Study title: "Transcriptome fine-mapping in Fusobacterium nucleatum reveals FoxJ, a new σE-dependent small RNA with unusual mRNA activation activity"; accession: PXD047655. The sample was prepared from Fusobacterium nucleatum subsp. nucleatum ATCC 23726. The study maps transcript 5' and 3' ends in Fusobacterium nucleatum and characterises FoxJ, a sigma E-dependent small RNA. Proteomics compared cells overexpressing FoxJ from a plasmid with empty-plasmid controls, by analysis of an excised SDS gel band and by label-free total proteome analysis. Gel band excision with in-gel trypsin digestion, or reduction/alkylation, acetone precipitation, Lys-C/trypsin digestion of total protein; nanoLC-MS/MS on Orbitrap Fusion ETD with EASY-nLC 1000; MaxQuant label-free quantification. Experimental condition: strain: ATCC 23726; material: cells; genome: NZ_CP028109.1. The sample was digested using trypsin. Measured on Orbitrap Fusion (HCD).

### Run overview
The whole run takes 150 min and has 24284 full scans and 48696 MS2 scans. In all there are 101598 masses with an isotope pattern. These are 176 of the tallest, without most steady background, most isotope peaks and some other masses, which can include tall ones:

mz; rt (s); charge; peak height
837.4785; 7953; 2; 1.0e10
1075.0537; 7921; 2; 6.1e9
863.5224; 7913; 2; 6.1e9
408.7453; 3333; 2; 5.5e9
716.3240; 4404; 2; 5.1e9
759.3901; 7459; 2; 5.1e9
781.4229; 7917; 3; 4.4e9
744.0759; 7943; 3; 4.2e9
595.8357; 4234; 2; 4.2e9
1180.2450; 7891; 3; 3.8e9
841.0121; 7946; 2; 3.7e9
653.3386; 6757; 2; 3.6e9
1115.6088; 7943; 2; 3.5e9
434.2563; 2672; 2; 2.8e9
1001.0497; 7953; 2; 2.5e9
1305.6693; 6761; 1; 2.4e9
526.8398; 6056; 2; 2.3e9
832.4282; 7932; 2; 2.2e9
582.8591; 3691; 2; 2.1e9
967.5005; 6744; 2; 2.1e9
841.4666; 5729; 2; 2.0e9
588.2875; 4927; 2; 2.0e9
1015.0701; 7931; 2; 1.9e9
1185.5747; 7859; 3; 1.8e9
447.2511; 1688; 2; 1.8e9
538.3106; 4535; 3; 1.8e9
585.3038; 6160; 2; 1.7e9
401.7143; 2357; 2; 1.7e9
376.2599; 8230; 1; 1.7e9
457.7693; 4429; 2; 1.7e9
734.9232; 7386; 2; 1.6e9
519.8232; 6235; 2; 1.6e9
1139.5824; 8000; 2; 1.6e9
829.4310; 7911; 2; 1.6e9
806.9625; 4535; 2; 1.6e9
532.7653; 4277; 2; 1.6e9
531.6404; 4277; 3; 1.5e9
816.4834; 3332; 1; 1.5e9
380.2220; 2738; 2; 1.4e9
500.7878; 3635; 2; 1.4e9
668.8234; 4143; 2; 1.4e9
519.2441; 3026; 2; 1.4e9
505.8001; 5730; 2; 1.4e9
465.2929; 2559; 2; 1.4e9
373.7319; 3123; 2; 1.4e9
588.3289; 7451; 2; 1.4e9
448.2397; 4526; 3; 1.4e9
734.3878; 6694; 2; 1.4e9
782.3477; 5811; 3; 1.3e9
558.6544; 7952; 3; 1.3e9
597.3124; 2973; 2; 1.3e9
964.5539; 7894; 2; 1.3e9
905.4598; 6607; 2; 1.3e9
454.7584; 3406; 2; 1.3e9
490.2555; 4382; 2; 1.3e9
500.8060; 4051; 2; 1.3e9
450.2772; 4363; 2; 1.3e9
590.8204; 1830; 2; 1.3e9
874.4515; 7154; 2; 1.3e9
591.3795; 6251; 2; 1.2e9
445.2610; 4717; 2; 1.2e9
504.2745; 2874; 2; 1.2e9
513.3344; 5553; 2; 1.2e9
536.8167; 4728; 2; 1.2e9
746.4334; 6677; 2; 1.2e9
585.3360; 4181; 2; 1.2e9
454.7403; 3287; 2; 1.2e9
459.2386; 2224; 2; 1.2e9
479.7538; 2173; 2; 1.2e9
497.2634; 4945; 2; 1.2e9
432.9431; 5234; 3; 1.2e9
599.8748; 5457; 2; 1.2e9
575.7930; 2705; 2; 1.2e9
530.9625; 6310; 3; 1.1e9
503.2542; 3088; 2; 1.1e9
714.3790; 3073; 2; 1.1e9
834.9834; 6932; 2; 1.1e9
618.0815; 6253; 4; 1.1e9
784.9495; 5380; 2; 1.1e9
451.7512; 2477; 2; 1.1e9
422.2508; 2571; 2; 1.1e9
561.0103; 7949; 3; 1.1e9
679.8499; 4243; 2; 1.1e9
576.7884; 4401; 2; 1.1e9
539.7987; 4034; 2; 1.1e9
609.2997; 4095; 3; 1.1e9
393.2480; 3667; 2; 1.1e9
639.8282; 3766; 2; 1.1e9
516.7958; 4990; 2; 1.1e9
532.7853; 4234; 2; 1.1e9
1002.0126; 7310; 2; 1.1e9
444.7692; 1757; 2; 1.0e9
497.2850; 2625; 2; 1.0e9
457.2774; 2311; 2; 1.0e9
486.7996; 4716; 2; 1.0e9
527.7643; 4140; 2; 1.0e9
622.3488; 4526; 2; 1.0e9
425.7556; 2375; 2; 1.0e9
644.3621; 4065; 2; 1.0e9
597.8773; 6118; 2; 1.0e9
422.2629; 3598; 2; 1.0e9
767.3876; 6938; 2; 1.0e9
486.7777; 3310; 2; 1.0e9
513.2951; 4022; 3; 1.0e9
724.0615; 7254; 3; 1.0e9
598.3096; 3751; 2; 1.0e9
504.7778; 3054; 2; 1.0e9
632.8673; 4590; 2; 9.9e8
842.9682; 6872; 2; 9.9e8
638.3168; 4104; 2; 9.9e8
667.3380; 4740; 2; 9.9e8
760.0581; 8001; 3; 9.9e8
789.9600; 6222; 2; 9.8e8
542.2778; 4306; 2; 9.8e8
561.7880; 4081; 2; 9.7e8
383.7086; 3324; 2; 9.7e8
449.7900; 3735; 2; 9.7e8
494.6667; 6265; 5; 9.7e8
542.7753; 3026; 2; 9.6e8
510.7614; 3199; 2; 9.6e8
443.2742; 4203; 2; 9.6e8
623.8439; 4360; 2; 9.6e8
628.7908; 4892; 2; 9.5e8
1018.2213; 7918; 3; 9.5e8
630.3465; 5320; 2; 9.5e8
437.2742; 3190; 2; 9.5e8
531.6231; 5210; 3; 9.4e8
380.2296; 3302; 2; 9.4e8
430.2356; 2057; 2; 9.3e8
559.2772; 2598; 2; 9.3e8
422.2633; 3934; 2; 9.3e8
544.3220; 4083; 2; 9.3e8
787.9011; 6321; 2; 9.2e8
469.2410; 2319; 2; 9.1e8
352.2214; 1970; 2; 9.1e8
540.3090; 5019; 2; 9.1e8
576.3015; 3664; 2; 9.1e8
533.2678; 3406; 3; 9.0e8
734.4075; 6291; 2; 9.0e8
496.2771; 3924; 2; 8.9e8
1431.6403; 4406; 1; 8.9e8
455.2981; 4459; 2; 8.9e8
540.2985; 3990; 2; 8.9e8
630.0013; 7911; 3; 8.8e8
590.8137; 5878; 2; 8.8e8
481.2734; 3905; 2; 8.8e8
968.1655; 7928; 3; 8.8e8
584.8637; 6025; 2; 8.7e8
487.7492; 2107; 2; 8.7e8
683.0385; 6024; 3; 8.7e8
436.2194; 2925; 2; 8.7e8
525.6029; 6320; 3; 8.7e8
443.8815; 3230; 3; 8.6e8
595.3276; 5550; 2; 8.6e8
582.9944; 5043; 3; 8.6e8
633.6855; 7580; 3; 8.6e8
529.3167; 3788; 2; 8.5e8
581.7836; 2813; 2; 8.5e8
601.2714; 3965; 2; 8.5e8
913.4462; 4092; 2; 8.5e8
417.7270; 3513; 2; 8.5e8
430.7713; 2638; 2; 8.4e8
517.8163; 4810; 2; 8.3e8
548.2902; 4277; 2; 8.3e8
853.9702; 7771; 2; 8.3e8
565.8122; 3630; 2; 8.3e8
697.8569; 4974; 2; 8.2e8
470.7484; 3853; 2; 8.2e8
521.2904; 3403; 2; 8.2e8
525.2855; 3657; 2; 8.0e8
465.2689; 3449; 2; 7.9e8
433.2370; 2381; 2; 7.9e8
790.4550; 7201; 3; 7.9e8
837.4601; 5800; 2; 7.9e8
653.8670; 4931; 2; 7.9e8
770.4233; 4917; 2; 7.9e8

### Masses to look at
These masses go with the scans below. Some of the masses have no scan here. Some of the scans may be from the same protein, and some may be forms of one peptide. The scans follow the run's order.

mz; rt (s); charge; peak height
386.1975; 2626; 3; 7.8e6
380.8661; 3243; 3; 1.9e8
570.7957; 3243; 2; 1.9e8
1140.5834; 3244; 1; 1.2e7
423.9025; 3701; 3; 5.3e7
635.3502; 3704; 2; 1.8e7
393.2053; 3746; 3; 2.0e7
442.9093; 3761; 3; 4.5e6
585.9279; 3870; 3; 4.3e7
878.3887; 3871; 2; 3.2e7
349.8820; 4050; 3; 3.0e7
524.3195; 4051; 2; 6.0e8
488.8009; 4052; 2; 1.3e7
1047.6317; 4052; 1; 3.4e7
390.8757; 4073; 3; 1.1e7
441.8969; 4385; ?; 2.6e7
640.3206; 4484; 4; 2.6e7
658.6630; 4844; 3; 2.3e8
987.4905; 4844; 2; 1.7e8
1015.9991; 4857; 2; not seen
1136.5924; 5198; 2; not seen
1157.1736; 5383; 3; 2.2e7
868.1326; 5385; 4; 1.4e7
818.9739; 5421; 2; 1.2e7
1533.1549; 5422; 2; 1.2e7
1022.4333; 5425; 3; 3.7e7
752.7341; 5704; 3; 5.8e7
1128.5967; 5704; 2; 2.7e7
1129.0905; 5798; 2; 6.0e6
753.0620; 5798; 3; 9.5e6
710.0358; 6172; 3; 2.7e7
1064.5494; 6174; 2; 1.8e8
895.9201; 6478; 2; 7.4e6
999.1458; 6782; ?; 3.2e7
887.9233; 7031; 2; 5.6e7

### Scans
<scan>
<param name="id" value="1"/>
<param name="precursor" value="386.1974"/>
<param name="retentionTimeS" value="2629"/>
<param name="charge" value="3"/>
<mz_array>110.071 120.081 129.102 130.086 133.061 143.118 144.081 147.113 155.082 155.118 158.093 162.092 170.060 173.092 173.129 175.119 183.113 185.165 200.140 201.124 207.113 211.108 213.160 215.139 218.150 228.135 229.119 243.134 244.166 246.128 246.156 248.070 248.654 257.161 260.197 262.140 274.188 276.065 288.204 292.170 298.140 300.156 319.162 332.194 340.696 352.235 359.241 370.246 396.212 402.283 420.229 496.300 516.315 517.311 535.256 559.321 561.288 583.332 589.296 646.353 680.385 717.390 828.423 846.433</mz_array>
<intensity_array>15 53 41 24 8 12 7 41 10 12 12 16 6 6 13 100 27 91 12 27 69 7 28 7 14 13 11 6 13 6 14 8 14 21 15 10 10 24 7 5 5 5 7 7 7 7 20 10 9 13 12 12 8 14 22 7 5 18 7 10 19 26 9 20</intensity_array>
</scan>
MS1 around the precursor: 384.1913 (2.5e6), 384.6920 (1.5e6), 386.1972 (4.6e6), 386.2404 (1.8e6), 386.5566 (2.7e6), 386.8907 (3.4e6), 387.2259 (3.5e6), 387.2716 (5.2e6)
Annotation: {"y1 +R": 175.119, "y2 +A": 246.156, "y3 +L": 359.241, "y4 +H": 496.300, "y4++": 248.654, "y5 +S": 583.332, "y5++": 292.170, "y6 +P": 680.385, "y6++": 340.696, "y1-NH3": 158.093, "y7-H2O++": 396.212, "imm(H)": 110.071}
Suggested sequence: M[+15.9949]SLEPSHLAR - 99%
Protein: L-lysine 2,3-aminomutase (kamA, Q8RHX4)
Looks chimeric with: VLVEAEDRVK, 3+, precursor 386.56. Ions: y1 147.113, b2 213.160, y3 402.283, y4 517.311, y5 646.353, y6 717.390, y7 846.433

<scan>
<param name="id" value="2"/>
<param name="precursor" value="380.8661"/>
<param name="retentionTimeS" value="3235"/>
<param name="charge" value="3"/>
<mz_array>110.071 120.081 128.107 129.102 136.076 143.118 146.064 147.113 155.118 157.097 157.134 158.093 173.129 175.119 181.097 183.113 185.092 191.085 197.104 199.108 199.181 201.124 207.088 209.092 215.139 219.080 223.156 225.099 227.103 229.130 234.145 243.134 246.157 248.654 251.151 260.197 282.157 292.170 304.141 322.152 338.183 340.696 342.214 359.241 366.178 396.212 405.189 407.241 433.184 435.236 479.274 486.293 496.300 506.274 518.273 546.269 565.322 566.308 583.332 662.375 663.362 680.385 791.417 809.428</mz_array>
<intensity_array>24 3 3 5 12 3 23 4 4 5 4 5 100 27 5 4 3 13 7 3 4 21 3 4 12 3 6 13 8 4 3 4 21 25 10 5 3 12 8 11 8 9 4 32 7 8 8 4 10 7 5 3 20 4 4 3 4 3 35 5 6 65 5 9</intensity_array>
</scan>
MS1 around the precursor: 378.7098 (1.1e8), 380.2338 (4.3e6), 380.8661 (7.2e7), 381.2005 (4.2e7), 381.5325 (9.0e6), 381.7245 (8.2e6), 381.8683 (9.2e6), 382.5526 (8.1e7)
Relative to scan 1, this peptide measures about 15.99 Da lighter. Recurring here: that scan's y2, y3, y4, y4++, y5, y5++, y6 and y6++.
Annotation: {"y1 +R": 175.119, "y2 +A": 246.157, "y3 +L": 359.241, "y4 +H": 496.300, "y4++": 248.654, "y5 +S": 583.332, "y5++": 292.170, "y6 +P": 680.385, "y6++": 340.696, "y7 +E": 809.428, "b2 +MS": 219.080, "y1-NH3": 158.093, "y2-NH3": 229.130, "y3-NH3": 342.214, "y4-NH3": 479.274, "y5-H2O": 565.322, "y5-NH3": 566.308, "y6-H2O": 662.375, "y6-NH3": 663.362, "y7-H2O": 791.417, "y7-H2O++": 396.212, "a2": 191.085, "internal PS-CO": 157.097, "internal SL-CO": 173.129, "internal SL-H2O": 183.113, "internal PS": 185.092, "internal SH-CO": 197.104, "internal EP-CO": 199.108, "internal SL": 201.124, "internal SH-H2O": 207.088, "internal EP-H2O": 209.092, "internal LE-CO": 215.139, "internal HL-CO": 223.156, "internal SH": 225.099, "internal EP": 227.103, "internal LE": 243.134, "internal HL": 251.151, "internal PSH-H2O": 304.141, "internal PSH": 322.152, "internal SHL": 338.183, "internal PSHL": 435.236, "internal PSHLA": 506.274, "imm(H)": 110.071}
Suggested sequence: MSLEPSHLAR - 99%
Protein: L-lysine 2,3-aminomutase (kamA, Q8RHX4)

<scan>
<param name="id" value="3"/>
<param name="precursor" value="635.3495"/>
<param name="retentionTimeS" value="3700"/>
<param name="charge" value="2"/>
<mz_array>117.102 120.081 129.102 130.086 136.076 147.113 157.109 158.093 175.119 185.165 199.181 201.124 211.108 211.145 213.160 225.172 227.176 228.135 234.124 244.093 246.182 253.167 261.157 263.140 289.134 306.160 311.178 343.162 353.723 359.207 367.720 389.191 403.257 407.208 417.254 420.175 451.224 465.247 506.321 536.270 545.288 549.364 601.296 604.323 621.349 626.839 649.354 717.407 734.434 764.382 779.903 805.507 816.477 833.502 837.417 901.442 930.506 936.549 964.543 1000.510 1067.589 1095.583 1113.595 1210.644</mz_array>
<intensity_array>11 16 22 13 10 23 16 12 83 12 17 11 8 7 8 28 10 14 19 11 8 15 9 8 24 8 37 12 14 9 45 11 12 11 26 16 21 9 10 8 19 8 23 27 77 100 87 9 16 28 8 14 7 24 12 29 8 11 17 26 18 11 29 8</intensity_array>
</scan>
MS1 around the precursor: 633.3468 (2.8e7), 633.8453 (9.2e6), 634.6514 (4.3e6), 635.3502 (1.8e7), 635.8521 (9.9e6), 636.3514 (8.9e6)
Annotation: {"y1 +R": 175.119, "y2 +M": 306.160, "y4 +VM": 536.270, "y5 +L": 649.354, "y6 +D": 764.382, "y7 +H": 901.442, "y7++": 451.224, "y8 +V": 1000.510, "y9 +L": 1113.595, "b4": 506.321, "b5 +D": 621.349, "b5++": 311.178, "b6 +L": 734.434, "b6++": 367.720, "b7 +V": 833.502, "b7++": 417.254, "b8 +M": 964.543, "b9 +M": 1095.583, "y1-H2O": 157.109, "y1-NH3": 158.093, "y2-NH3": 289.134, "y3-NH3": 420.175, "b2-NH3": 253.167, "b5-NH3": 604.323, "b6-NH3": 717.407, "b6-NH3++": 359.207, "b7-NH3": 816.477, "a7": 805.507, "a8": 936.549, "a9": 1067.589, "p-NH3++": 626.839, "internal LV-CO": 185.165, "internal LV": 213.160, "internal LVHD": 465.247}
Suggested sequence: RLVHDLVMMR - 99%
Protein: L-lysine 2,3-aminomutase (kamA, Q8RHX4)

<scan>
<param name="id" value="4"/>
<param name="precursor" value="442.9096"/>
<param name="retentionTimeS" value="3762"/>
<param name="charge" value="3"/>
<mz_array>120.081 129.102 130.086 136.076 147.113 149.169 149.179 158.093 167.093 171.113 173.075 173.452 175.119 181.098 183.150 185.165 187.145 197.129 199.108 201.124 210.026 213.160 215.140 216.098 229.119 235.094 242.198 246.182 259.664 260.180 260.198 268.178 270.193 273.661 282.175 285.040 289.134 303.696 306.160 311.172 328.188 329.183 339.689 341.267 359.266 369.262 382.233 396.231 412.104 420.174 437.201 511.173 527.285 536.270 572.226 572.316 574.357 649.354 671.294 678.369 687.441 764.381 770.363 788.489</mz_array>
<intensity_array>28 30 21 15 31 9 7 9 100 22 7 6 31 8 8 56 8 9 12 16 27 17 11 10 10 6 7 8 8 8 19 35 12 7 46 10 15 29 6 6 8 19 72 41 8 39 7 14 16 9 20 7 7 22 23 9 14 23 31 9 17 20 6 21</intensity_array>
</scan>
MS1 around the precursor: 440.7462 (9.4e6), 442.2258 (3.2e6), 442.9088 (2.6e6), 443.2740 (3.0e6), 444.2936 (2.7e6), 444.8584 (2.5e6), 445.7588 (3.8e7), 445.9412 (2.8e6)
Compared with scan 3, the neutral mass is about 57.02 Da heavier. The peaks in common include that scan's y1, y2, y4, y5 and y6. Shifted by that mass, divided by the ion's charge: scan 3's b5 to 678.369, b5++ to 339.689, b6++ to 396.231.
Annotation: {"y1 +R": 175.119, "y2 +M": 306.160, "y3 +M": 437.201, "y4 +V": 536.270, "y5 +L": 649.354, "y6 +D": 764.381, "b2 +RL": 270.193, "b3 +V": 369.262, "b4++ +H[+57.0215]": 282.175, "b5 +D": 678.369, "b5++": 339.689, "b6++ +L": 396.231, "y1-NH3": 158.093, "y2-NH3": 289.134, "y3-NH3": 420.174, "b4-NH3++": 273.661, "a2": 242.198, "a3": 341.267, "internal DLV": 328.188}
Suggested sequence: RLVH[+57.0215]DLVMMR - 90%
Protein: L-lysine 2,3-aminomutase (kamA, Q8RHX4)

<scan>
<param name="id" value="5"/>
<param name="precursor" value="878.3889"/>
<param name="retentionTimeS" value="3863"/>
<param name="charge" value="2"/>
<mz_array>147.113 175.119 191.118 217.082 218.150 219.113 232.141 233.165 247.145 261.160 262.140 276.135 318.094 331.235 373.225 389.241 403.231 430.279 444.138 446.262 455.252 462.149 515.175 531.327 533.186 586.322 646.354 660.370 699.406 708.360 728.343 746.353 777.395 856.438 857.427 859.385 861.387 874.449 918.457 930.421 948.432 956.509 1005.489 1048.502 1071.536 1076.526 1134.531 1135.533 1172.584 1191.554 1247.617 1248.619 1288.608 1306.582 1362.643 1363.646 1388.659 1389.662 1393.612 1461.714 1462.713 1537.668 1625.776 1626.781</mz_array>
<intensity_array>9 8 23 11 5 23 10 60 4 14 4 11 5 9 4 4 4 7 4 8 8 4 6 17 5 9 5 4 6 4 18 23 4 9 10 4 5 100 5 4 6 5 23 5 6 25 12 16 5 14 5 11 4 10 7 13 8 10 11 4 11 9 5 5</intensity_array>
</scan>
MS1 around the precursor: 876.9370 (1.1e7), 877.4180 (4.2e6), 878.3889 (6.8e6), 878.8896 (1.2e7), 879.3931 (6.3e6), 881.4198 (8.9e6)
Annotation: {"y1 +K": 147.113, "y2 +D": 262.140, "y4 +RI": 531.327, "y5 +D": 646.354, "y6 +M": 777.395, "y7 +P": 874.449, "y8 +M": 1005.489, "y9 +A": 1076.526, "y10 +D": 1191.554, "y11 +D": 1306.582, "y12 +S": 1393.612, "y14 +GS": 1537.668, "b2 +FA": 219.113, "b3 +G": 276.135, "y7-H2O": 856.438, "y7-NH3": 857.427, "a2": 191.118, "internal SDD": 318.094, "internal PMDRID": 728.343}
Suggested sequence: FAGSSDDAMPMDRIDK - 99%
Protein: L-lysine 2,3-aminomutase (kamA, Q8RHX4)
Looks chimeric with: KYVDLSEEETEGVVR, 2+, precursor 876.94. Ions: y1 175.119, y4 430.279, y6 660.370, y8 918.457, y10 1134.531, y11 1247.617, y12 1362.643, y13 1461.714

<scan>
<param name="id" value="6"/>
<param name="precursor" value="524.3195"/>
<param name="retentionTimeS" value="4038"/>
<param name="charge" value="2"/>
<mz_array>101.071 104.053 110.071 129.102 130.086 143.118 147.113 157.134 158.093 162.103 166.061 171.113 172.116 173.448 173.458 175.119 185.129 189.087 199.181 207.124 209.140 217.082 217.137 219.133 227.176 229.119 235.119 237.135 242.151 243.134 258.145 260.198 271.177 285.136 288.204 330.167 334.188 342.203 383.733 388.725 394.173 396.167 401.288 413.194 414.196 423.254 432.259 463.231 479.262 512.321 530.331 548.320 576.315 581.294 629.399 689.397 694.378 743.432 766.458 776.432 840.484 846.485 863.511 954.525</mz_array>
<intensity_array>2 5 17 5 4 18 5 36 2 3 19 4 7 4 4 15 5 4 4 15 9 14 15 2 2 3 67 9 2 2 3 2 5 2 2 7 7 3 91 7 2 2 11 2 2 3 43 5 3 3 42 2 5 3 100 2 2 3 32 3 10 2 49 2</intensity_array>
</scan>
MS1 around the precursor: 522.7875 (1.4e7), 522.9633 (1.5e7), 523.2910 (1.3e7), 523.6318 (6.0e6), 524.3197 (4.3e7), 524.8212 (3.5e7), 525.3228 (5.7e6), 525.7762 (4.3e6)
Annotation: {"y1 +R": 175.119, "y2 +I": 288.204, "y3 +I": 401.288, "y4 +E": 530.331, "y5 +V": 629.399, "y6 +H": 766.458, "y6++": 383.733, "y7 +P": 863.511, "y7++": 432.259, "b2 +AI": 185.129, "y1-NH3": 158.093, "y2-NH3": 271.177, "y4-H2O": 512.321, "y7-NH3": 846.485, "y7-H2O++": 423.254, "a2": 157.134, "internal II-CO": 199.181, "internal PH-CO": 207.124, "internal HV-CO": 209.140, "internal II": 227.176, "internal VE": 229.119, "internal PH": 235.119, "internal HV": 237.135, "internal EI": 243.134, "internal PHV": 334.188, "internal VEI": 342.203, "internal PHVE": 463.231, "internal HVEI": 479.262, "internal PHVEI": 576.315, "internal PHVEII": 689.397, "imm(H)": 110.071}
Suggested sequence: AIPHVEIIR - 99%
Protein: L-lysine 2,3-aminomutase (kamA, Q8RHX4)
Looks chimeric with: AVSELINPPKEELK, 3+, precursor 522.96. Ions: y1 147.113, b2 171.113, b3 258.145, y2 260.198, y6 743.432, y7 840.484, y8 954.525

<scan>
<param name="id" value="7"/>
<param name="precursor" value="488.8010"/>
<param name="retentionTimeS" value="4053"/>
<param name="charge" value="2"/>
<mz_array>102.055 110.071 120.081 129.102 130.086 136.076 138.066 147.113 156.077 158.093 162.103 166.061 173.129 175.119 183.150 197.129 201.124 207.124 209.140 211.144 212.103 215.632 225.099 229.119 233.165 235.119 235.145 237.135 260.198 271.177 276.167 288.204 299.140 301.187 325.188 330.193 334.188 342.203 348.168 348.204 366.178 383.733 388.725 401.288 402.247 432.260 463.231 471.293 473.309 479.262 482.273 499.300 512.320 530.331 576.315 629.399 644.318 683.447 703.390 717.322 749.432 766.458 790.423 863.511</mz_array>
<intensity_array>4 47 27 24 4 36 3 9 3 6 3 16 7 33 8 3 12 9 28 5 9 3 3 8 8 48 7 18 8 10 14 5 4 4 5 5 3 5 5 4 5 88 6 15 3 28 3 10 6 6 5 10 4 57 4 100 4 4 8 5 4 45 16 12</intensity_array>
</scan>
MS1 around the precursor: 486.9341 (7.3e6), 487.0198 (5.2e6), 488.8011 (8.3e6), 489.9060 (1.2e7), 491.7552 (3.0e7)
Against scan 6, this peptide measures about 71.04 Da lighter. The two peak together, so the shorter may have broken off the longer in the ion source. The peaks in common include that scan's y2, y3, y4, y5, y6, y6++, y7 and y7++.
Annotation: {"y1 +R": 175.119, "y2 +I": 288.204, "y3 +I": 401.288, "y4 +E": 530.331, "y5 +V": 629.399, "y6 +H": 766.458, "y6++": 383.733, "y7 +P": 863.511, "y7++": 432.260, "b2 +IP": 211.144, "b3 +H": 348.204, "b5 +VE": 576.315, "y1-NH3": 158.093, "y2-NH3": 271.177, "y4-H2O": 512.320, "y6-NH3": 749.432, "b3-H2O": 330.193, "a2": 183.150, "internal VE-CO": 201.124, "internal PH-CO": 207.124, "internal HV-CO": 209.140, "internal VE": 229.119, "internal PH": 235.119, "internal HV": 237.135, "internal PHV": 334.188, "internal VEI": 342.203, "internal HVE-H2O": 348.168, "internal HVE": 366.178, "internal PHVE": 463.231, "internal HVEI": 479.262, "imm(E)": 102.055, "imm(H)": 110.071}
Suggested sequence: IPHVEIIR - 99%
Protein: L-lysine 2,3-aminomutase (kamA, Q8RHX4)

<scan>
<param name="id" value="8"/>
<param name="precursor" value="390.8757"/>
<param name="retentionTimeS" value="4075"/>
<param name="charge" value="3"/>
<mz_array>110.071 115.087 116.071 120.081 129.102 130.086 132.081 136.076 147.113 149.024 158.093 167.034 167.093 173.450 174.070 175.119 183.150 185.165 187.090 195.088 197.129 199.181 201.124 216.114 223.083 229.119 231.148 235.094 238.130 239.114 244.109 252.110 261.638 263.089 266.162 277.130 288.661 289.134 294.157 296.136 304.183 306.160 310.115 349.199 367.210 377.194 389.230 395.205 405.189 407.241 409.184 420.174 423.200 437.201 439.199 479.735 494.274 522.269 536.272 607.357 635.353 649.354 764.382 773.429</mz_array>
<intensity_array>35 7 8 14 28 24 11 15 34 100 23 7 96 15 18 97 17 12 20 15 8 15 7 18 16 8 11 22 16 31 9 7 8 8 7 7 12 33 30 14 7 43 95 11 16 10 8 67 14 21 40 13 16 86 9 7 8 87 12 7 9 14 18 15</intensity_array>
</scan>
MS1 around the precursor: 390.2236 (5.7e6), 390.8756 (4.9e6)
Compared with scan 3, this peptide measures about 99.08 Da lighter. Recurring here: scan 3's y1, y2, y4, y5 and y6. Moved by the same mass, divided by the ion's charge: that scan's b4 to 407.241 (b3 here), b5 to 522.269 (b4 here), b5++ to 261.638 (b4++ here), b6 to 635.353 (b5 here).
Annotation: {"y1 +R": 175.119, "y2 +M": 306.160, "y3 +M": 437.201, "y4 +V": 536.272, "y5 +L": 649.354, "y6 +D": 764.382, "y7++ +H[+57.0215]": 479.735, "b3 +LVH[+57.0215]": 407.241, "b4 +D": 522.269, "b4++": 261.638, "b5 +L": 635.353, "y1-NH3": 158.093, "y2-NH3": 289.134, "y3-NH3": 420.174, "b3-H2O": 389.230, "a2": 185.165, "a4": 494.274, "a5": 607.357, "internal VH[+57.0215]D": 409.184, "internal H[+57.0215]DL": 423.200, "imm(H)": 110.071}
Suggested sequence: LVH[+57.0215]DLVMMR - 90%
Protein: L-lysine 2,3-aminomutase (kamA, Q8RHX4)

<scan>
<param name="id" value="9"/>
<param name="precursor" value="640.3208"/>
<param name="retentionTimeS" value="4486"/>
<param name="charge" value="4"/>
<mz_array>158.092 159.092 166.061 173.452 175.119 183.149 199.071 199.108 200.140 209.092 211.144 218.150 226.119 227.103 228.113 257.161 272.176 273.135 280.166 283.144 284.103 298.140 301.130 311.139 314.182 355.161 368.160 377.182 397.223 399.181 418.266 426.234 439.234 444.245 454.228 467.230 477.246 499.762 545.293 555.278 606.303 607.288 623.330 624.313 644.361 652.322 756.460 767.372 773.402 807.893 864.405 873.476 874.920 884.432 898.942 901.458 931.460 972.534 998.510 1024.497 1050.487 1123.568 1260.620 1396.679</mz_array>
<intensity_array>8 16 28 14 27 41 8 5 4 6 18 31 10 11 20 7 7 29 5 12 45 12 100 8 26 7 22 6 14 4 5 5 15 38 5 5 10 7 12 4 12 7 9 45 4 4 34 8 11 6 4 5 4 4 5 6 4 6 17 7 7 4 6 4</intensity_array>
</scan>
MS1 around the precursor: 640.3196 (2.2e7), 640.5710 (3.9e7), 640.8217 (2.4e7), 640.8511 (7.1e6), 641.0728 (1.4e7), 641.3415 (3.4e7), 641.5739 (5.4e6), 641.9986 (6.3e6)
Annotation: {"y2 +AK": 218.150, "y4 +PE": 444.245, "y5 +T": 545.293, "y6 +V": 644.361, "y7 +E": 773.402, "y8 +Q": 901.458, "y9 +P": 998.510, "y9++": 499.762, "y12 +FNH": 1396.679, "y13++ +H": 767.372, "y15++ +NT": 874.920, "y16++ +L": 931.460, "y17++ +W": 1024.497, "b2 +YH": 301.130, "y2-H2O": 200.140, "y4-H2O": 426.234, "y8-NH3": 884.432, "b7-NH3++": 454.228, "a2": 273.135, "internal PEA": 298.140, "internal PQE": 355.161, "internal PIW": 397.223, "internal PQEVT": 555.278, "imm(W)": 159.092}
Suggested sequence: YHPIWLNTHFNHPQEVTPEAK - 99%
Protein: L-lysine 2,3-aminomutase (kamA, Q8RHX4)

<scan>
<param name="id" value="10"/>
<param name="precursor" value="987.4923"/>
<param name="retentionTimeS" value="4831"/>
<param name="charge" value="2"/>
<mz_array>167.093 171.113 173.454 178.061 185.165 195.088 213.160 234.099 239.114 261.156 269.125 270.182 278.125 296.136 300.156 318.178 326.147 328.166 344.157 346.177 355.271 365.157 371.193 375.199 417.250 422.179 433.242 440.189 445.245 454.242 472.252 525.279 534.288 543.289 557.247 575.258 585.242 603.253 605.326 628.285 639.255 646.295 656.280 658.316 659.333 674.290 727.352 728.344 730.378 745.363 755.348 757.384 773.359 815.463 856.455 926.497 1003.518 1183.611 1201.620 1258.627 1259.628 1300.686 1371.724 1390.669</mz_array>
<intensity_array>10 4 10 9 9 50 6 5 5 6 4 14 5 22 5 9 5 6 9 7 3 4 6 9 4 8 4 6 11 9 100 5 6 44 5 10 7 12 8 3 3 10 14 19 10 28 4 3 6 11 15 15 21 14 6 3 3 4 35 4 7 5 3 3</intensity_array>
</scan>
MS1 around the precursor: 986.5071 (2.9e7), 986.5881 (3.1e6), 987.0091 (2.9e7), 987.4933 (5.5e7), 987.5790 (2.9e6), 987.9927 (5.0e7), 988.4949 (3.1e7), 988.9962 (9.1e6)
Annotation: {"y3 +GGK": 261.156, "y4 +G": 318.178, "y5 +G": 375.199, "y6 +P": 472.252, "y7 +A": 543.289, "y8 +D": 658.316, "y9 +V": 757.384, "y10 +V": 856.455, "y11 +F": 1003.518, "y13 +PT": 1201.620, "y14 +V": 1300.686, "y15 +A": 1371.724, "b2 +GH": 195.088, "b3 +T": 296.136, "b5 +SG": 440.189, "b6 +Y": 603.253, "b7 +A": 674.290, "b8 +V": 773.359, "y13-H2O": 1183.611, "b3-H2O": 278.125, "b4-H2O": 365.157, "b5-H2O": 422.179, "b6-H2O": 585.242, "b7-H2O": 656.280, "b8-H2O": 755.348, "a2": 167.093, "a6": 575.258, "a7": 646.295, "a8": 745.363, "internal AV": 171.113, "internal HT": 239.114, "internal PGGG": 269.125, "internal HTS": 326.147, "internal PTF-H2O": 328.166, "internal PTF": 346.177, "internal VPTF": 445.245}
Suggested sequence: GHTSGYAVPTFVVDAPGGGGK - 99%
Protein: L-lysine 2,3-aminomutase (kamA, Q8RHX4)
Looks chimeric with: IVGIEAMGEEQPIATNATK, 2+, precursor 986.51. Ions: b2 213.160, b3 270.182, y4 433.242, y5 534.288, y6 605.326, y8 815.463, y12 1258.627

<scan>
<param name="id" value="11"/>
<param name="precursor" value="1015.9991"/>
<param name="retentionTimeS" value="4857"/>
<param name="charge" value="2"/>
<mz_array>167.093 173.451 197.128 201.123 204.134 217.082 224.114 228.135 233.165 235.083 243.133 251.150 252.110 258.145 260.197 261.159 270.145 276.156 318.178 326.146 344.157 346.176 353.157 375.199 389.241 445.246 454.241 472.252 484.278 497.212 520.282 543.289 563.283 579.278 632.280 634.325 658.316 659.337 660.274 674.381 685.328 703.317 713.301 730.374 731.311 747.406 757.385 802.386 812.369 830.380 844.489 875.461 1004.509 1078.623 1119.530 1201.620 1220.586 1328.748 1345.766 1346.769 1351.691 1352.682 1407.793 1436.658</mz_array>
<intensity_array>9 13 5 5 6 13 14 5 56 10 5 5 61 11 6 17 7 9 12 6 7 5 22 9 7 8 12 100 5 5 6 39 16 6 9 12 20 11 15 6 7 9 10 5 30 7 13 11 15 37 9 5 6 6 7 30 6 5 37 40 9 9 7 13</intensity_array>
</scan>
Against scan 10, this peptide measures about 57.01 Da heavier. Recurring here: that scan's y3, y4, y5, y6, y7, y8, y9 and y13. Moved by the same mass: that scan's b2 to 252.110, b3 to 353.157, b5 to 497.212, b6 to 660.274, b7 to 731.311.
Annotation: {"y2 +GK": 204.134, "y3 +G": 261.159, "y4 +G": 318.178, "y5 +G": 375.199, "y6 +P": 472.252, "y7 +A": 543.289, "y8 +D": 658.316, "y9 +V": 757.385, "y13": 1201.620, "b2 +GH[+57.0215]": 252.110, "b3 +T": 353.157, "b5 +SG": 497.212, "b6 +Y": 660.274, "b7 +A": 731.311, "b8 +V": 830.380, "b7-H2O": 713.301, "b8-H2O": 812.369, "b11-H2O++": 579.278, "a2": 224.114, "a6": 632.280, "a7": 703.317, "a8": 802.386, "internal VP": 197.128, "internal PGGGG": 326.146, "internal PTF": 346.176, "internal VPTF": 445.246, "internal PTFVVD": 659.337}
Suggested sequence: GH[+57.0215]TSGYAVPTFVVDAPGGGGK - 60%; alternatively [+57.0215]-GHTSGYAVPTFVVDAPGGGGK - 15%; alternatively other - 25%
Too few site-determining ions to place the modification firmly.
Protein: L-lysine 2,3-aminomutase (kamA, Q8RHX4), if the peptide is right

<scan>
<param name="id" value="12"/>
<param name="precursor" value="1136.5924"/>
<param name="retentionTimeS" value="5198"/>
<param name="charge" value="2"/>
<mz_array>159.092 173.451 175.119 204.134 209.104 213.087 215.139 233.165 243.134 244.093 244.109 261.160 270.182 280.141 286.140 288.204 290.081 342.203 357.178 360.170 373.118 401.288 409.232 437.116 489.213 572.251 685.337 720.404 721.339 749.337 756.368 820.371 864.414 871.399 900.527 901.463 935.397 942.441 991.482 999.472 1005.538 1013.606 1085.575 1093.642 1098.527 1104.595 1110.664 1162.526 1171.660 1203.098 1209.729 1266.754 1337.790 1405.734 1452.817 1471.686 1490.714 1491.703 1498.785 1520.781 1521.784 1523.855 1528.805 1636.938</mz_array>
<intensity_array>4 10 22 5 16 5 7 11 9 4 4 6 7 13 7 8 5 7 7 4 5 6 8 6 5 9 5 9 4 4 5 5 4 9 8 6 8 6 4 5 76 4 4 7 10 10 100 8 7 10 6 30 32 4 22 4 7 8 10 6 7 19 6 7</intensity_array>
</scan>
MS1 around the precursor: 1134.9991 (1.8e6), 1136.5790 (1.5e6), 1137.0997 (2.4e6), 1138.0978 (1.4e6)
Annotation: {"y1 +R": 175.119, "y2 +L": 288.204, "y3 +L": 401.288, "y8": 900.527, "y9 +L": 1013.606, "y10 +P": 1110.664, "y11 +V": 1209.729, "y12 +G": 1266.754, "y13 +A": 1337.790, "y14 +D": 1452.817, "y15 +A": 1523.855, "y16 +L": 1636.938, "b3 +KAC[+57.0215]": 360.170, "b4 +E": 489.213, "b6 +M[+15.9949]L": 749.337, "b7 +A": 820.371, "b8 +D": 935.397, "b11 +AGV": 1162.526, "y10-NH3": 1093.642, "b5-CH4SO": 572.251, "b6-CH4SO": 685.337, "b7-CH4SO": 756.368, "b8-CH4SO": 871.399, "b9-CH4SO": 942.441, "b11-CH4SO": 1098.527, "a6": 721.339, "p-CH4SO++": 1104.595, "internal DAG": 244.093, "internal C[+57.0215]E": 290.081, "internal C[+57.0215]EM[+15.9949]": 437.116}
Suggested sequence: KAC[+57.0215]EM[+15.9949]LADAGVPLGNQTVLLR - 99%
Protein: L-lysine 2,3-aminomutase (kamA, Q8RHX4)

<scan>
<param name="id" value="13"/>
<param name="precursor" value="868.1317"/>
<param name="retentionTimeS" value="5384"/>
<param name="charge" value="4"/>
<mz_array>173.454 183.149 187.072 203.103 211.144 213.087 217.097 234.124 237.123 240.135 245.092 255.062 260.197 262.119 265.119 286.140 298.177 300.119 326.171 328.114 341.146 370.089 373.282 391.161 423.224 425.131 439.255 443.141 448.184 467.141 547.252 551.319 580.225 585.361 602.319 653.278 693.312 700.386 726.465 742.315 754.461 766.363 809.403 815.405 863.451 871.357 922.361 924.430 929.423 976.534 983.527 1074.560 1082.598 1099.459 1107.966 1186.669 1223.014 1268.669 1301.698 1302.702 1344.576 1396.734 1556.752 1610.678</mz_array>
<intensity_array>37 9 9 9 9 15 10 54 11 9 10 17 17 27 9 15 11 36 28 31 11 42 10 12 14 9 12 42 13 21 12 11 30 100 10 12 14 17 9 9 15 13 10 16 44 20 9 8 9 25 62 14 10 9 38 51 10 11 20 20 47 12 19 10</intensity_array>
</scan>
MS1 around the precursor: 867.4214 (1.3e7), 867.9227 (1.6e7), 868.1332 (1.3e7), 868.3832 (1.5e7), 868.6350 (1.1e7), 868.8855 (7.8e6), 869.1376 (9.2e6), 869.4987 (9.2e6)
Annotation: {"y3 +FEK": 423.224, "y4 +K": 551.319, "y6 +EE": 809.403, "y7 +D": 924.430, "y10 +PC[+57.0215]Y": 1344.576, "y12 +HE": 1610.678, "y17++": 1107.966, "y19++ +TE": 1223.014, "b2 +NF": 262.119, "b3 +E": 391.161, "b4 +G": 448.184, "b5 +V": 547.252, "y17-NH3++": 1099.459, "b2-NH3": 245.092, "a2": 234.124, "internal EGV": 286.140, "internal PEN": 341.146, "internal PENYTH": 742.315}
Suggested sequence: NFEGVITTYTEPENYTHEPC[+57.0215]YDEEKFEK - 90%
Protein: L-lysine 2,3-aminomutase (kamA, Q8RHX4)
Looks chimeric with: KIVGAWVPGQADNLLR, 2+, precursor 868.99. Ions: b7 754.461, y9 983.527, y10 1082.598, y11 1268.669, y13 1396.734

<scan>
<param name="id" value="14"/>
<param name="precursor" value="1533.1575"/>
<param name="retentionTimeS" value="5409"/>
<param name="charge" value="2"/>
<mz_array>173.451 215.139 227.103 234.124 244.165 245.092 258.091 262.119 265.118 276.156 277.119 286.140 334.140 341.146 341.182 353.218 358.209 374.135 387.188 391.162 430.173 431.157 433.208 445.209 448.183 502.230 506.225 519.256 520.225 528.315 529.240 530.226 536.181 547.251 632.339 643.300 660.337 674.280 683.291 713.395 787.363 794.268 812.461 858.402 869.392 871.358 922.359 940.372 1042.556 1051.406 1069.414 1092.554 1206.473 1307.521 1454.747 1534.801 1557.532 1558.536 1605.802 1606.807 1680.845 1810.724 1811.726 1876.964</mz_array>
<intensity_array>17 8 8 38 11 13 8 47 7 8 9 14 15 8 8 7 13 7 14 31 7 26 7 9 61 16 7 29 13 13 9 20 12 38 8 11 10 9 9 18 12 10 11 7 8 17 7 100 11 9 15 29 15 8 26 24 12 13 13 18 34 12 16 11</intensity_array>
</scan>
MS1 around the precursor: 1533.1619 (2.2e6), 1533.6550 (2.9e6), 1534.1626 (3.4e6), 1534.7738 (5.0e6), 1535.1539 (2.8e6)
Against scan 13, this peptide measures about 404.20 Da lighter. Recurring here: scan 13's b2, b3, b4 and b5. Shifted by that mass: that scan's y7 to 520.225 (y4 here), y10 to 940.372 (y7 here), y12 to 1206.473 (y9 here).
Annotation: {"y2 +EK": 276.156, "y4 +DE": 520.225, "y5 +Y": 683.291, "y7 +PC[+57.0215]": 940.372, "y8 +E": 1069.414, "y9 +H": 1206.473, "y10 +T": 1307.521, "y14": 1810.724, "b2 +NF": 262.119, "b3 +E": 391.162, "b4 +G": 448.183, "b5 +V": 547.251, "b6 +I": 660.337, "y3-H2O": 387.188, "y7-H2O": 922.359, "y8-H2O": 1051.406, "b2-NH3": 245.092, "b3-NH3": 374.135, "b4-H2O": 430.173, "b4-NH3": 431.157, "b5-H2O": 529.240, "b5-NH3": 530.226, "a2": 234.124, "a5": 519.256, "a6": 632.339, "internal IT": 215.139, "internal EP": 227.103, "internal PC[+57.0215]": 258.091, "internal TY": 265.118, "internal FE": 277.119, "internal EGV": 286.140, "internal FEG": 334.140, "internal PEN": 341.146, "internal FEGV": 433.208, "internal PC[+57.0215]YD": 536.181, "internal PC[+57.0215]YDEE": 794.268, "y14 iso1": 1811.726}
Suggested sequence: NFEGVITTYTEPENYTHEPC[+57.0215]YDEEK - 99%
Protein: L-lysine 2,3-aminomutase (kamA, Q8RHX4)

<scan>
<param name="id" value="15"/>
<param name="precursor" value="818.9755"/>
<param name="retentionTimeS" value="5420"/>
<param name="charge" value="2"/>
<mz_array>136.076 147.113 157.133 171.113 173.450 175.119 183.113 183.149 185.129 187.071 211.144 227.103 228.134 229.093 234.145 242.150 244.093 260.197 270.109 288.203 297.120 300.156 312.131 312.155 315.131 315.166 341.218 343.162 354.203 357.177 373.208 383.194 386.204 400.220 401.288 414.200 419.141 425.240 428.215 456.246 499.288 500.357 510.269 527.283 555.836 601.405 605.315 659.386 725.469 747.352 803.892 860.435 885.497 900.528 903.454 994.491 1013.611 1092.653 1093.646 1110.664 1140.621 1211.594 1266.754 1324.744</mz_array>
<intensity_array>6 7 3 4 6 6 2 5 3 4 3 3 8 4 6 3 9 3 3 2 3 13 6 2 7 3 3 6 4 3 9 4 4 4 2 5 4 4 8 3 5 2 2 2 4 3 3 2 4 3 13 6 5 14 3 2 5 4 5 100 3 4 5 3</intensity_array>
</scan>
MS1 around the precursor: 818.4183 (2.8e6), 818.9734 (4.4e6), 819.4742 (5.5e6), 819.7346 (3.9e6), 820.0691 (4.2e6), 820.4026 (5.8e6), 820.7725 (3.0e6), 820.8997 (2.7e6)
Compared with scan 12, this peptide measures about 635.23 Da lighter. Recurring here: scan 12's y1, y2, y3, y8, y9, y10 and y12. Shifted by that mass: that scan's b8 to 300.156 (b3 here), b11 to 527.283 (b6 here).
Annotation: {"y1 +R": 175.119, "y2 +L": 288.203, "y3 +L": 401.288, "y4 +V": 500.357, "y5 +T": 601.405, "y8 +GNQ": 900.528, "y9 +L": 1013.611, "y10 +P": 1110.664, "y10++": 555.836, "y12 +GV": 1266.754, "b2 +LA": 185.129, "b3 +D": 300.156, "b5 +AG": 428.215, "b6 +V": 527.283, "y10-H2O": 1092.653, "y10-NH3": 1093.646, "a2": 157.133, "a5": 400.220, "a6": 499.288, "internal LG": 171.113, "internal PL-CO": 183.149, "internal AD": 187.071, "internal PL": 211.144, "internal AGV": 228.134, "internal DAG": 244.093, "internal ADAG": 315.131, "internal DAGV": 343.162, "internal PLGNQ": 510.269}
Suggested sequence: LADAGVPLGNQTVLLR - 99%
Protein: L-lysine 2,3-aminomutase (kamA, Q8RHX4)

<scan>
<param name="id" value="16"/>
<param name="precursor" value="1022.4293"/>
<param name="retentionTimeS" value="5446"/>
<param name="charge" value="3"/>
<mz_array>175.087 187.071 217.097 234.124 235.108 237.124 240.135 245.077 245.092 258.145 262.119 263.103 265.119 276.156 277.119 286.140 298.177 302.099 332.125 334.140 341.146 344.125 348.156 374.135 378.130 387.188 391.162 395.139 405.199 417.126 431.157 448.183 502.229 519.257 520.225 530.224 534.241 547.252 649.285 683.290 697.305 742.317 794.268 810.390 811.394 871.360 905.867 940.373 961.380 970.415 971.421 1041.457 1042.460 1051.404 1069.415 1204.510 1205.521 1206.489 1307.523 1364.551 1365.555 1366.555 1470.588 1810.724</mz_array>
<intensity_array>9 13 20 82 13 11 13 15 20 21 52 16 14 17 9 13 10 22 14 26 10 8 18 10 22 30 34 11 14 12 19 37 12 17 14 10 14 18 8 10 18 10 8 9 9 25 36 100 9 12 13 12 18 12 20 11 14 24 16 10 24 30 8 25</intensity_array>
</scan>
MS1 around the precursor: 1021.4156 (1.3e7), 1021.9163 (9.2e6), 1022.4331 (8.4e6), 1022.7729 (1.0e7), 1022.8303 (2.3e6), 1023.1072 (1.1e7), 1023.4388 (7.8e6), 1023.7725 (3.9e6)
Same neutral mass as scan 14, at another charge. Shared peaks include that scan's b5, y2, y4, y5, y7, y8, y10 and y14.
Annotation: {"y2 +EK": 276.156, "y3 +E": 405.199, "y4 +D": 520.225, "y5 +Y": 683.290, "y7 +PC[+57.0215]": 940.373, "y8 +E": 1069.415, "y10 +TH": 1307.523, "y11 +Y": 1470.588, "y14 +PEN": 1810.724, "y14++": 905.867, "b2 +NF": 262.119, "b3 +E": 391.162, "b4 +G": 448.183, "b5 +V": 547.252, "y2-H2O": 258.145, "y3-H2O": 387.188, "y8-H2O": 1051.404, "y15-H2O++": 961.380, "b2-NH3": 245.092, "b3-NH3": 374.135, "b4-NH3": 431.157, "b5-NH3": 530.224, "a2": 234.124, "a5": 519.257, "internal EG": 187.071, "internal TY-CO": 237.124, "internal DE": 245.077, "internal TY": 265.119, "internal FE": 277.119, "internal EGV": 286.140, "internal FEG": 334.140, "internal PEN": 341.146, "internal PENYTH": 742.317, "internal PC[+57.0215]YDEE": 794.268}
Suggested sequence: NFEGVITTYTEPENYTHEPC[+57.0215]YDEEK - 90%
Protein: L-lysine 2,3-aminomutase (kamA, Q8RHX4)

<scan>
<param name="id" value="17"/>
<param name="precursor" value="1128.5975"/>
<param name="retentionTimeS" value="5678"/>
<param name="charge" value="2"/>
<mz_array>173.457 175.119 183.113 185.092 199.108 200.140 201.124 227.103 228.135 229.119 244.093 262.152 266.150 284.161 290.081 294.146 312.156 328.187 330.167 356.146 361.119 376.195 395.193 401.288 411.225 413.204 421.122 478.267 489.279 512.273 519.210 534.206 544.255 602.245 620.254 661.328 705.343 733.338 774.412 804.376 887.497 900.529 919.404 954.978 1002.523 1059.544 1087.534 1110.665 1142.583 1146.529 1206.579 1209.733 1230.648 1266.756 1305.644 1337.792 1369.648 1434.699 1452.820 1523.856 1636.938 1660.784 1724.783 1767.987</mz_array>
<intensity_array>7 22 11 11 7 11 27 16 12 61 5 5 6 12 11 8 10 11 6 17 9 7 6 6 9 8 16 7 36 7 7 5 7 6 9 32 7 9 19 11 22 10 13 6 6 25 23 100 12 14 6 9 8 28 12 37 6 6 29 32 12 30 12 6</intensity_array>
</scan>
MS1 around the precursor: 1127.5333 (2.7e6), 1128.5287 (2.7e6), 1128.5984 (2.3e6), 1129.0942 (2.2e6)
Compared with scan 12, this peptide measures about 15.99 Da lighter. Recurring here: that scan's y8, y10, y11, y12, y13, y14, y15 and y16. Shifted by that mass: that scan's b6 to 733.338, b7 to 804.376, b8 to 919.404, b11 to 1146.529.
Annotation: {"y1 +R": 175.119, "y3 +LL": 401.288, "y8": 900.529, "y10 +PL": 1110.665, "y11 +V": 1209.733, "y12 +G": 1266.756, "y13 +A": 1337.792, "y14 +D": 1452.820, "y15 +A": 1523.856, "y16 +L": 1636.938, "y17 +M": 1767.987, "b2 +KA": 200.140, "b5 +C[+57.0215]EM": 620.254, "b6 +L": 733.338, "b7 +A": 804.376, "b8 +D": 919.404, "b11 +AGV": 1146.529, "b2-NH3": 183.113, "b5-H2O": 602.245, "a6": 705.343, "internal AGV": 228.135, "internal DAG": 244.093, "internal AC[+57.0215]E": 361.119, "internal C[+57.0215]EM": 421.122, "internal C[+57.0215]EML": 534.206}
Suggested sequence: KAC[+57.0215]EMLADAGVPLGNQTVLLR - 99%
Protein: L-lysine 2,3-aminomutase (kamA, Q8RHX4)

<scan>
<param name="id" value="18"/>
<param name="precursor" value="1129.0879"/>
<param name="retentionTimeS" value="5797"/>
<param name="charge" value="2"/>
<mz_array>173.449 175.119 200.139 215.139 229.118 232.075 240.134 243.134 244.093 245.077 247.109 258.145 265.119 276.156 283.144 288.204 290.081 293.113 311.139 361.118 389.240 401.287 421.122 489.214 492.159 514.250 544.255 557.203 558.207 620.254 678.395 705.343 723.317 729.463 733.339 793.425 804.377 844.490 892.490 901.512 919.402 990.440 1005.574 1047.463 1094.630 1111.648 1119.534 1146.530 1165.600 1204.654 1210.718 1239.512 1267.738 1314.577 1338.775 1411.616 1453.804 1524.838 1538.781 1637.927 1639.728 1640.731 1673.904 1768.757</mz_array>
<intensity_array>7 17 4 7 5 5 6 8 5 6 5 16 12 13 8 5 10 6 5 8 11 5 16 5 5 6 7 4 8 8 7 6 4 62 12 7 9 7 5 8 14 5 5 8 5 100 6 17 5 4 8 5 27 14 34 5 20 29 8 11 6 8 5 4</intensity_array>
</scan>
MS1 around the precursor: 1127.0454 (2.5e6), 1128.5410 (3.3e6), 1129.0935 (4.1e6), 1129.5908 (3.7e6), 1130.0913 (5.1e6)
Against scan 17, the neutral mass is about 0.98 Da heavier. Recurring here: that scan's b2, b5, b6, b7, b8, b11, y1 and y3. Shifted by that mass: that scan's y8 to 901.512, y10 to 1111.648, y11 to 1210.718, y12 to 1267.738, y13 to 1338.775.
Annotation: {"y1 +R": 175.119, "y2 +L": 288.204, "y3 +L": 401.287, "y6 +QTV": 729.463, "y7 +N[+0.9840]": 844.490, "y8 +G": 901.512, "y10 +PL": 1111.648, "y11 +V": 1210.718, "y12 +G": 1267.738, "y13 +A": 1338.775, "y14 +D": 1453.804, "y15 +A": 1524.838, "y16 +L": 1637.927, "b2 +KA": 200.139, "b4 +C[+57.0215]E": 489.214, "b5 +M": 620.254, "b6 +L": 733.339, "b7 +A": 804.377, "b8 +D": 919.402, "b9 +A": 990.440, "b10 +G": 1047.463, "b11 +V": 1146.530, "y10-NH3": 1094.630, "a6": 705.343, "internal AC[+57.0215]": 232.075, "internal N[+0.9840]Q": 244.093, "internal C[+57.0215]E": 290.081, "internal AC[+57.0215]E": 361.118, "internal C[+57.0215]EM": 421.122, "internal AC[+57.0215]EM": 492.159}
Suggested sequence: KAC[+57.0215]EMLADAGVPLGN[+0.9840]QTVLLR - 98%
Protein: L-lysine 2,3-aminomutase (kamA, Q8RHX4)

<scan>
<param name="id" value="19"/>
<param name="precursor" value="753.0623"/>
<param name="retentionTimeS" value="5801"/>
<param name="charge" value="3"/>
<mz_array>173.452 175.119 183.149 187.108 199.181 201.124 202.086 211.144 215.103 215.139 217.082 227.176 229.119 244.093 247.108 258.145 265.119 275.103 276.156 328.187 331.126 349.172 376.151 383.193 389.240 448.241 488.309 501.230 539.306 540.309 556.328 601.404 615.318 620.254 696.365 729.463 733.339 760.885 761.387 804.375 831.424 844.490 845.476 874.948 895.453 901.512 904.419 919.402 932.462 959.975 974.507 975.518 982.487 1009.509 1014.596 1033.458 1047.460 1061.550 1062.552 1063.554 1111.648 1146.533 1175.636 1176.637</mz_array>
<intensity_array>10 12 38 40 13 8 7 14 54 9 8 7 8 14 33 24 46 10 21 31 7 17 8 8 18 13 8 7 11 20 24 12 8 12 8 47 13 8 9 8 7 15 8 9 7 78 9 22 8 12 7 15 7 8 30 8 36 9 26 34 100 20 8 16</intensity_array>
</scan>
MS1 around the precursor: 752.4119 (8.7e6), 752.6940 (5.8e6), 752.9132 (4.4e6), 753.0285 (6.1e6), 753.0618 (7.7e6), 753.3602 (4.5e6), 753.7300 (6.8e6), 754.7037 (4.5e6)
Same neutral mass as scan 18, in a different charge state and at about the same time. The peaks in common include that scan's b8, b10, b11, y1, y6, y7, y8 and y10.
Annotation: {"y1 +R": 175.119, "y5": 601.404, "y6 +Q": 729.463, "y7 +N[+0.9840]": 844.490, "y8 +G": 901.512, "y9 +L": 1014.596, "y10 +P": 1111.648, "y10++": 556.328, "b5": 620.254, "b6 +L": 733.339, "b7 +A": 804.375, "b8 +D": 919.402, "b10 +AG": 1047.460, "b11 +V": 1146.533, "internal DAG": 244.093, "internal PLGN[+0.9840]": 383.193}
Suggested sequence: KAC[+57.0215]EMLADAGVPLGN[+0.9840]QTVLLR - 99%
Protein: L-lysine 2,3-aminomutase (kamA, Q8RHX4)

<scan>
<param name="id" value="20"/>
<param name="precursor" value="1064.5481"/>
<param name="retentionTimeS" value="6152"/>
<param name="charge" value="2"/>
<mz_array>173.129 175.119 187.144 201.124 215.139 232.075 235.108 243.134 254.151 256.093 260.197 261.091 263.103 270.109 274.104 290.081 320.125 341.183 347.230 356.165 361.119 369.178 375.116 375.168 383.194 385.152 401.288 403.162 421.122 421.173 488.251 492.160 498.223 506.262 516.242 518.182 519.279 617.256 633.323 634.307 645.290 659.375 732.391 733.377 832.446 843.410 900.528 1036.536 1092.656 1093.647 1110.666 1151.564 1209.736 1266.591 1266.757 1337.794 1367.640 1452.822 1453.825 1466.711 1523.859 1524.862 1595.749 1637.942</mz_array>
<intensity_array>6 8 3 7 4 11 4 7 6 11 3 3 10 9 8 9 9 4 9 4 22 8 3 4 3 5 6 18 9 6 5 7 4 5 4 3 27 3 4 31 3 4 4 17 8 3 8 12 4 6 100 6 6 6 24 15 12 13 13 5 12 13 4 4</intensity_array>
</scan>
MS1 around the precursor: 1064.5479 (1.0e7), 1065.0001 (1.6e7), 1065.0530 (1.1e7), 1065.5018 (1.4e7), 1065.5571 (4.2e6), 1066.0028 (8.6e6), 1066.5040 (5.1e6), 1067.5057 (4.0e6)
Compared with scan 17, the neutral mass is about 128.10 Da lighter. Shared peaks include scan 17's y3, y8, y10, y11, y12, y13, y14 and y15. Shifted by that mass: scan 17's b5 to 492.160 (b4 here).
Annotation: {"y1 +R": 175.119, "y3 +LL": 401.288, "y8": 900.528, "y10 +PL": 1110.666, "y11 +V": 1209.736, "y12 +G": 1266.757, "y13 +A": 1337.794, "y14 +D": 1452.822, "y15 +A": 1523.859, "b2 +AC[+57.0215]": 232.075, "b3 +E": 361.119, "b4 +M": 492.160, "y10-H2O": 1092.656, "y10-NH3": 1093.647, "internal GVP": 254.151, "internal C[+57.0215]EM": 421.122, "y14 iso1": 1453.825, "y15 iso1": 1524.862}
Suggested sequence: AC[+57.0215]EMLADAGVPLGNQTVLLR - 99%
Protein: L-lysine 2,3-aminomutase (kamA, Q8RHX4)

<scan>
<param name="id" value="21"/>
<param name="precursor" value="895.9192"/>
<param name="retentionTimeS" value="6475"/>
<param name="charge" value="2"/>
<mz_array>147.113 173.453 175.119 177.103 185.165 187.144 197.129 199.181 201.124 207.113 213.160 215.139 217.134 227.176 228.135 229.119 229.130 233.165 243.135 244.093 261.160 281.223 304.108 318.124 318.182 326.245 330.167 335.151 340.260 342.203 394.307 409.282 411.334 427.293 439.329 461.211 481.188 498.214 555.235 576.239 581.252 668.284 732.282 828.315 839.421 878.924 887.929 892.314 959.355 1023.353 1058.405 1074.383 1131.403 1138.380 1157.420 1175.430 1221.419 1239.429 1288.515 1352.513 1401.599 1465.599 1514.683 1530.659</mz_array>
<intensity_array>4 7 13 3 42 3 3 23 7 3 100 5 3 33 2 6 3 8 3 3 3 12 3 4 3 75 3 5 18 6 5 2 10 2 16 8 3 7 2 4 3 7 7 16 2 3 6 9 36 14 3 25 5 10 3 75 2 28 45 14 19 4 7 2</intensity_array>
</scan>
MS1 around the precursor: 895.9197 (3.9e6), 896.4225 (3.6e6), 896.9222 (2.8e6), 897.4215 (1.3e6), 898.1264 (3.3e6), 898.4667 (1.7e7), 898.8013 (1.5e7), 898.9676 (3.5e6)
Annotation: {"y1 +R": 175.119, "y2 +C[+57.0215]": 335.151, "y3 +Y": 498.214, "y5 +SM[+15.9949]": 732.282, "y6 +C[+57.0215]": 892.314, "y7 +M": 1023.353, "y8 +D": 1138.380, "y9 +T": 1239.429, "y10 +I": 1352.513, "y11 +L": 1465.599, "b2 +VL": 213.160, "b3 +L": 326.245, "b4 +L": 439.329, "y2-NH3": 318.124, "y3-NH3": 481.188, "y4-CH4SO": 581.252, "y5-CH4SO": 668.284, "y6-CH4SO": 828.315, "y7-CH4SO": 959.355, "y8-CH4SO": 1074.383, "y9-CH4SO": 1175.430, "y9-H2O": 1221.419, "y10-CH4SO": 1288.515, "y11-CH4SO": 1401.599, "y12-CH4SO": 1514.683, "a2": 185.165, "a4": 411.334, "internal IT-CO": 187.144, "internal IT-H2O": 197.129, "internal LL-CO": 199.181, "internal IT": 215.139, "internal LL": 227.176, "internal ITD": 330.167, "internal LLL": 340.260, "internal ITDM": 461.211}
Suggested sequence: VLLLITDMC[+57.0215]SM[+15.9949]YC[+57.0215]R - 99%
Protein: L-lysine 2,3-aminomutase (kamA, Q8RHX4)

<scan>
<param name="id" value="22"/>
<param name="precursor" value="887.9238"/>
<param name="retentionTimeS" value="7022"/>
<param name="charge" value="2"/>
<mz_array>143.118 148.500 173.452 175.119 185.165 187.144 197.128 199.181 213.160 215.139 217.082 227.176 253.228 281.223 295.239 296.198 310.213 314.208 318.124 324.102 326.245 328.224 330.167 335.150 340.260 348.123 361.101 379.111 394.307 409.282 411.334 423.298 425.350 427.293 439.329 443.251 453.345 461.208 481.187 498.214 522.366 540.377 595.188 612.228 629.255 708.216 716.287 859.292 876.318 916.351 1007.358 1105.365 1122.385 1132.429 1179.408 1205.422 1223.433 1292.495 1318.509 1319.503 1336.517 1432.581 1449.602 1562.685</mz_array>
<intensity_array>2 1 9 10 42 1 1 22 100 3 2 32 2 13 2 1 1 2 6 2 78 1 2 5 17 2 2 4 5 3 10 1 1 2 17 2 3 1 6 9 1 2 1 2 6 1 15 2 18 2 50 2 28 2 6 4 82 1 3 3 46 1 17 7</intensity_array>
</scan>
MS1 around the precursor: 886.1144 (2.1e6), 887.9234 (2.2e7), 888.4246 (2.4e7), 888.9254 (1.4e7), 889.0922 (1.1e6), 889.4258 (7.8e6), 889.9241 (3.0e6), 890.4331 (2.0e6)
Relative to scan 21, the neutral mass is about 15.99 Da lighter. The peaks in common include scan 21's b2, b3, b4, y1, y2 and y3. Moved by the same mass: scan 21's y5 to 716.287, y6 to 876.318, y7 to 1007.358, y8 to 1122.385, y9 to 1223.433.
Annotation: {"y1 +R": 175.119, "y2 +C[+57.0215]": 335.150, "y3 +Y": 498.214, "y4 +M": 629.255, "y5 +S": 716.287, "y6 +C[+57.0215]": 876.318, "y7 +M": 1007.358, "y8 +D": 1122.385, "y9 +T": 1223.433, "y10 +I": 1336.517, "y11 +L": 1449.602, "y12 +L": 1562.685, "b2 +VL": 213.160, "b3 +L": 326.245, "b4 +L": 439.329, "y2-NH3": 318.124, "y3-NH3": 481.187, "y6-NH3": 859.292, "y8-NH3": 1105.365, "y9-H2O": 1205.422, "y10-H2O": 1318.509, "y10-NH3": 1319.503, "y11-NH3": 1432.581, "a2": 185.165, "a4": 411.334, "internal IT-CO": 187.144, "internal IT-H2O": 197.128, "internal LL-CO": 199.181, "internal IT": 215.139, "internal TD": 217.082, "internal LL": 227.176, "internal LIT-H2O": 310.213, "internal YC[+57.0215]": 324.102, "internal LIT": 328.224, "internal ITD": 330.167, "internal LLL": 340.260, "internal TDM": 348.123, "internal MC[+57.0215]S-H2O": 361.101, "internal MC[+57.0215]S": 379.111, "internal LITD": 443.251, "internal LLLI": 453.345, "internal ITDM": 461.208}
Suggested sequence: VLLLITDMC[+57.0215]SMYC[+57.0215]R - 99%
Protein: L-lysine 2,3-aminomutase (kamA, Q8RHX4)

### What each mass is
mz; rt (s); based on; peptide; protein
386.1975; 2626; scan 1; M[+15.9949]SLEPSHLAR; kamA
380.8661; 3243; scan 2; MSLEPSHLAR; kamA
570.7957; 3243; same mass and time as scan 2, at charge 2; MSLEPSHLAR; kamA
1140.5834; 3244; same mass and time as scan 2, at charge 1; MSLEPSHLAR; kamA
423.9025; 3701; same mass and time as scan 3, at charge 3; RLVHDLVMMR; kamA
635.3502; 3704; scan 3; RLVHDLVMMR; kamA
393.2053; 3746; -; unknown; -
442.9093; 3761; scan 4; RLVH[+57.0215]DLVMMR; kamA
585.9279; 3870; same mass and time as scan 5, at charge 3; FAGSSDDAMPMDRIDK; kamA
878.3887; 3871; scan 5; FAGSSDDAMPMDRIDK; kamA
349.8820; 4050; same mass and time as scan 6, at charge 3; AIPHVEIIR; kamA
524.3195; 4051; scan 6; AIPHVEIIR; kamA
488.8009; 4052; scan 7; IPHVEIIR; kamA
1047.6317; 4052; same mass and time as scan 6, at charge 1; AIPHVEIIR; kamA
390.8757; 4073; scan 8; LVH[+57.0215]DLVMMR; kamA
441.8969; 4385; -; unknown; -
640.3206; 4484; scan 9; YHPIWLNTHFNHPQEVTPEAK; kamA
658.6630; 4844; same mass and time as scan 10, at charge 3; GHTSGYAVPTFVVDAPGGGGK; kamA
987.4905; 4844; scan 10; GHTSGYAVPTFVVDAPGGGGK; kamA
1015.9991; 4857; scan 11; GH[+57.0215]TSGYAVPTFVVDAPGGGGK (uncertain); kamA, if the peptide is right
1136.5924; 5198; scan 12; KAC[+57.0215]EM[+15.9949]LADAGVPLGNQTVLLR; kamA
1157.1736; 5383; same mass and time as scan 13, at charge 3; NFEGVITTYTEPENYTHEPC[+57.0215]YDEEKFEK; kamA
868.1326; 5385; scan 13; NFEGVITTYTEPENYTHEPC[+57.0215]YDEEKFEK; kamA
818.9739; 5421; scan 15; LADAGVPLGNQTVLLR; kamA
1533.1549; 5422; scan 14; NFEGVITTYTEPENYTHEPC[+57.0215]YDEEK; kamA
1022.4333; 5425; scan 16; NFEGVITTYTEPENYTHEPC[+57.0215]YDEEK; kamA
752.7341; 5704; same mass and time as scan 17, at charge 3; KAC[+57.0215]EMLADAGVPLGNQTVLLR; kamA
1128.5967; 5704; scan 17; KAC[+57.0215]EMLADAGVPLGNQTVLLR; kamA
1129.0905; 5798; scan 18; KAC[+57.0215]EMLADAGVPLGN[+0.9840]QTVLLR; kamA
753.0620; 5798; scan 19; KAC[+57.0215]EMLADAGVPLGN[+0.9840]QTVLLR; kamA
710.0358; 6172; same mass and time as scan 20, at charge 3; AC[+57.0215]EMLADAGVPLGNQTVLLR; kamA
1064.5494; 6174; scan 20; AC[+57.0215]EMLADAGVPLGNQTVLLR; kamA
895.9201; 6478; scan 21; VLLLITDMC[+57.0215]SM[+15.9949]YC[+57.0215]R; kamA
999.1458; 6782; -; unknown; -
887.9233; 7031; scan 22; VLLLITDMC[+57.0215]SMYC[+57.0215]R; kamA

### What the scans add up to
- Scans 1, 2, 3, 4, 5, 6, 7, 8, 9, 10, 12, 13, 14, 15, 16, 17, 18, 19, 20, 21 and 22: 14 peptides of L-lysine 2,3-aminomutase (kamA, Q8RHX4). These scans cover residues 119-132, 139-154, 192-200, 224-265, 276-285, 319-339, 359-386 and 402-411 of its 425 residues. Scan 11 may belong here too.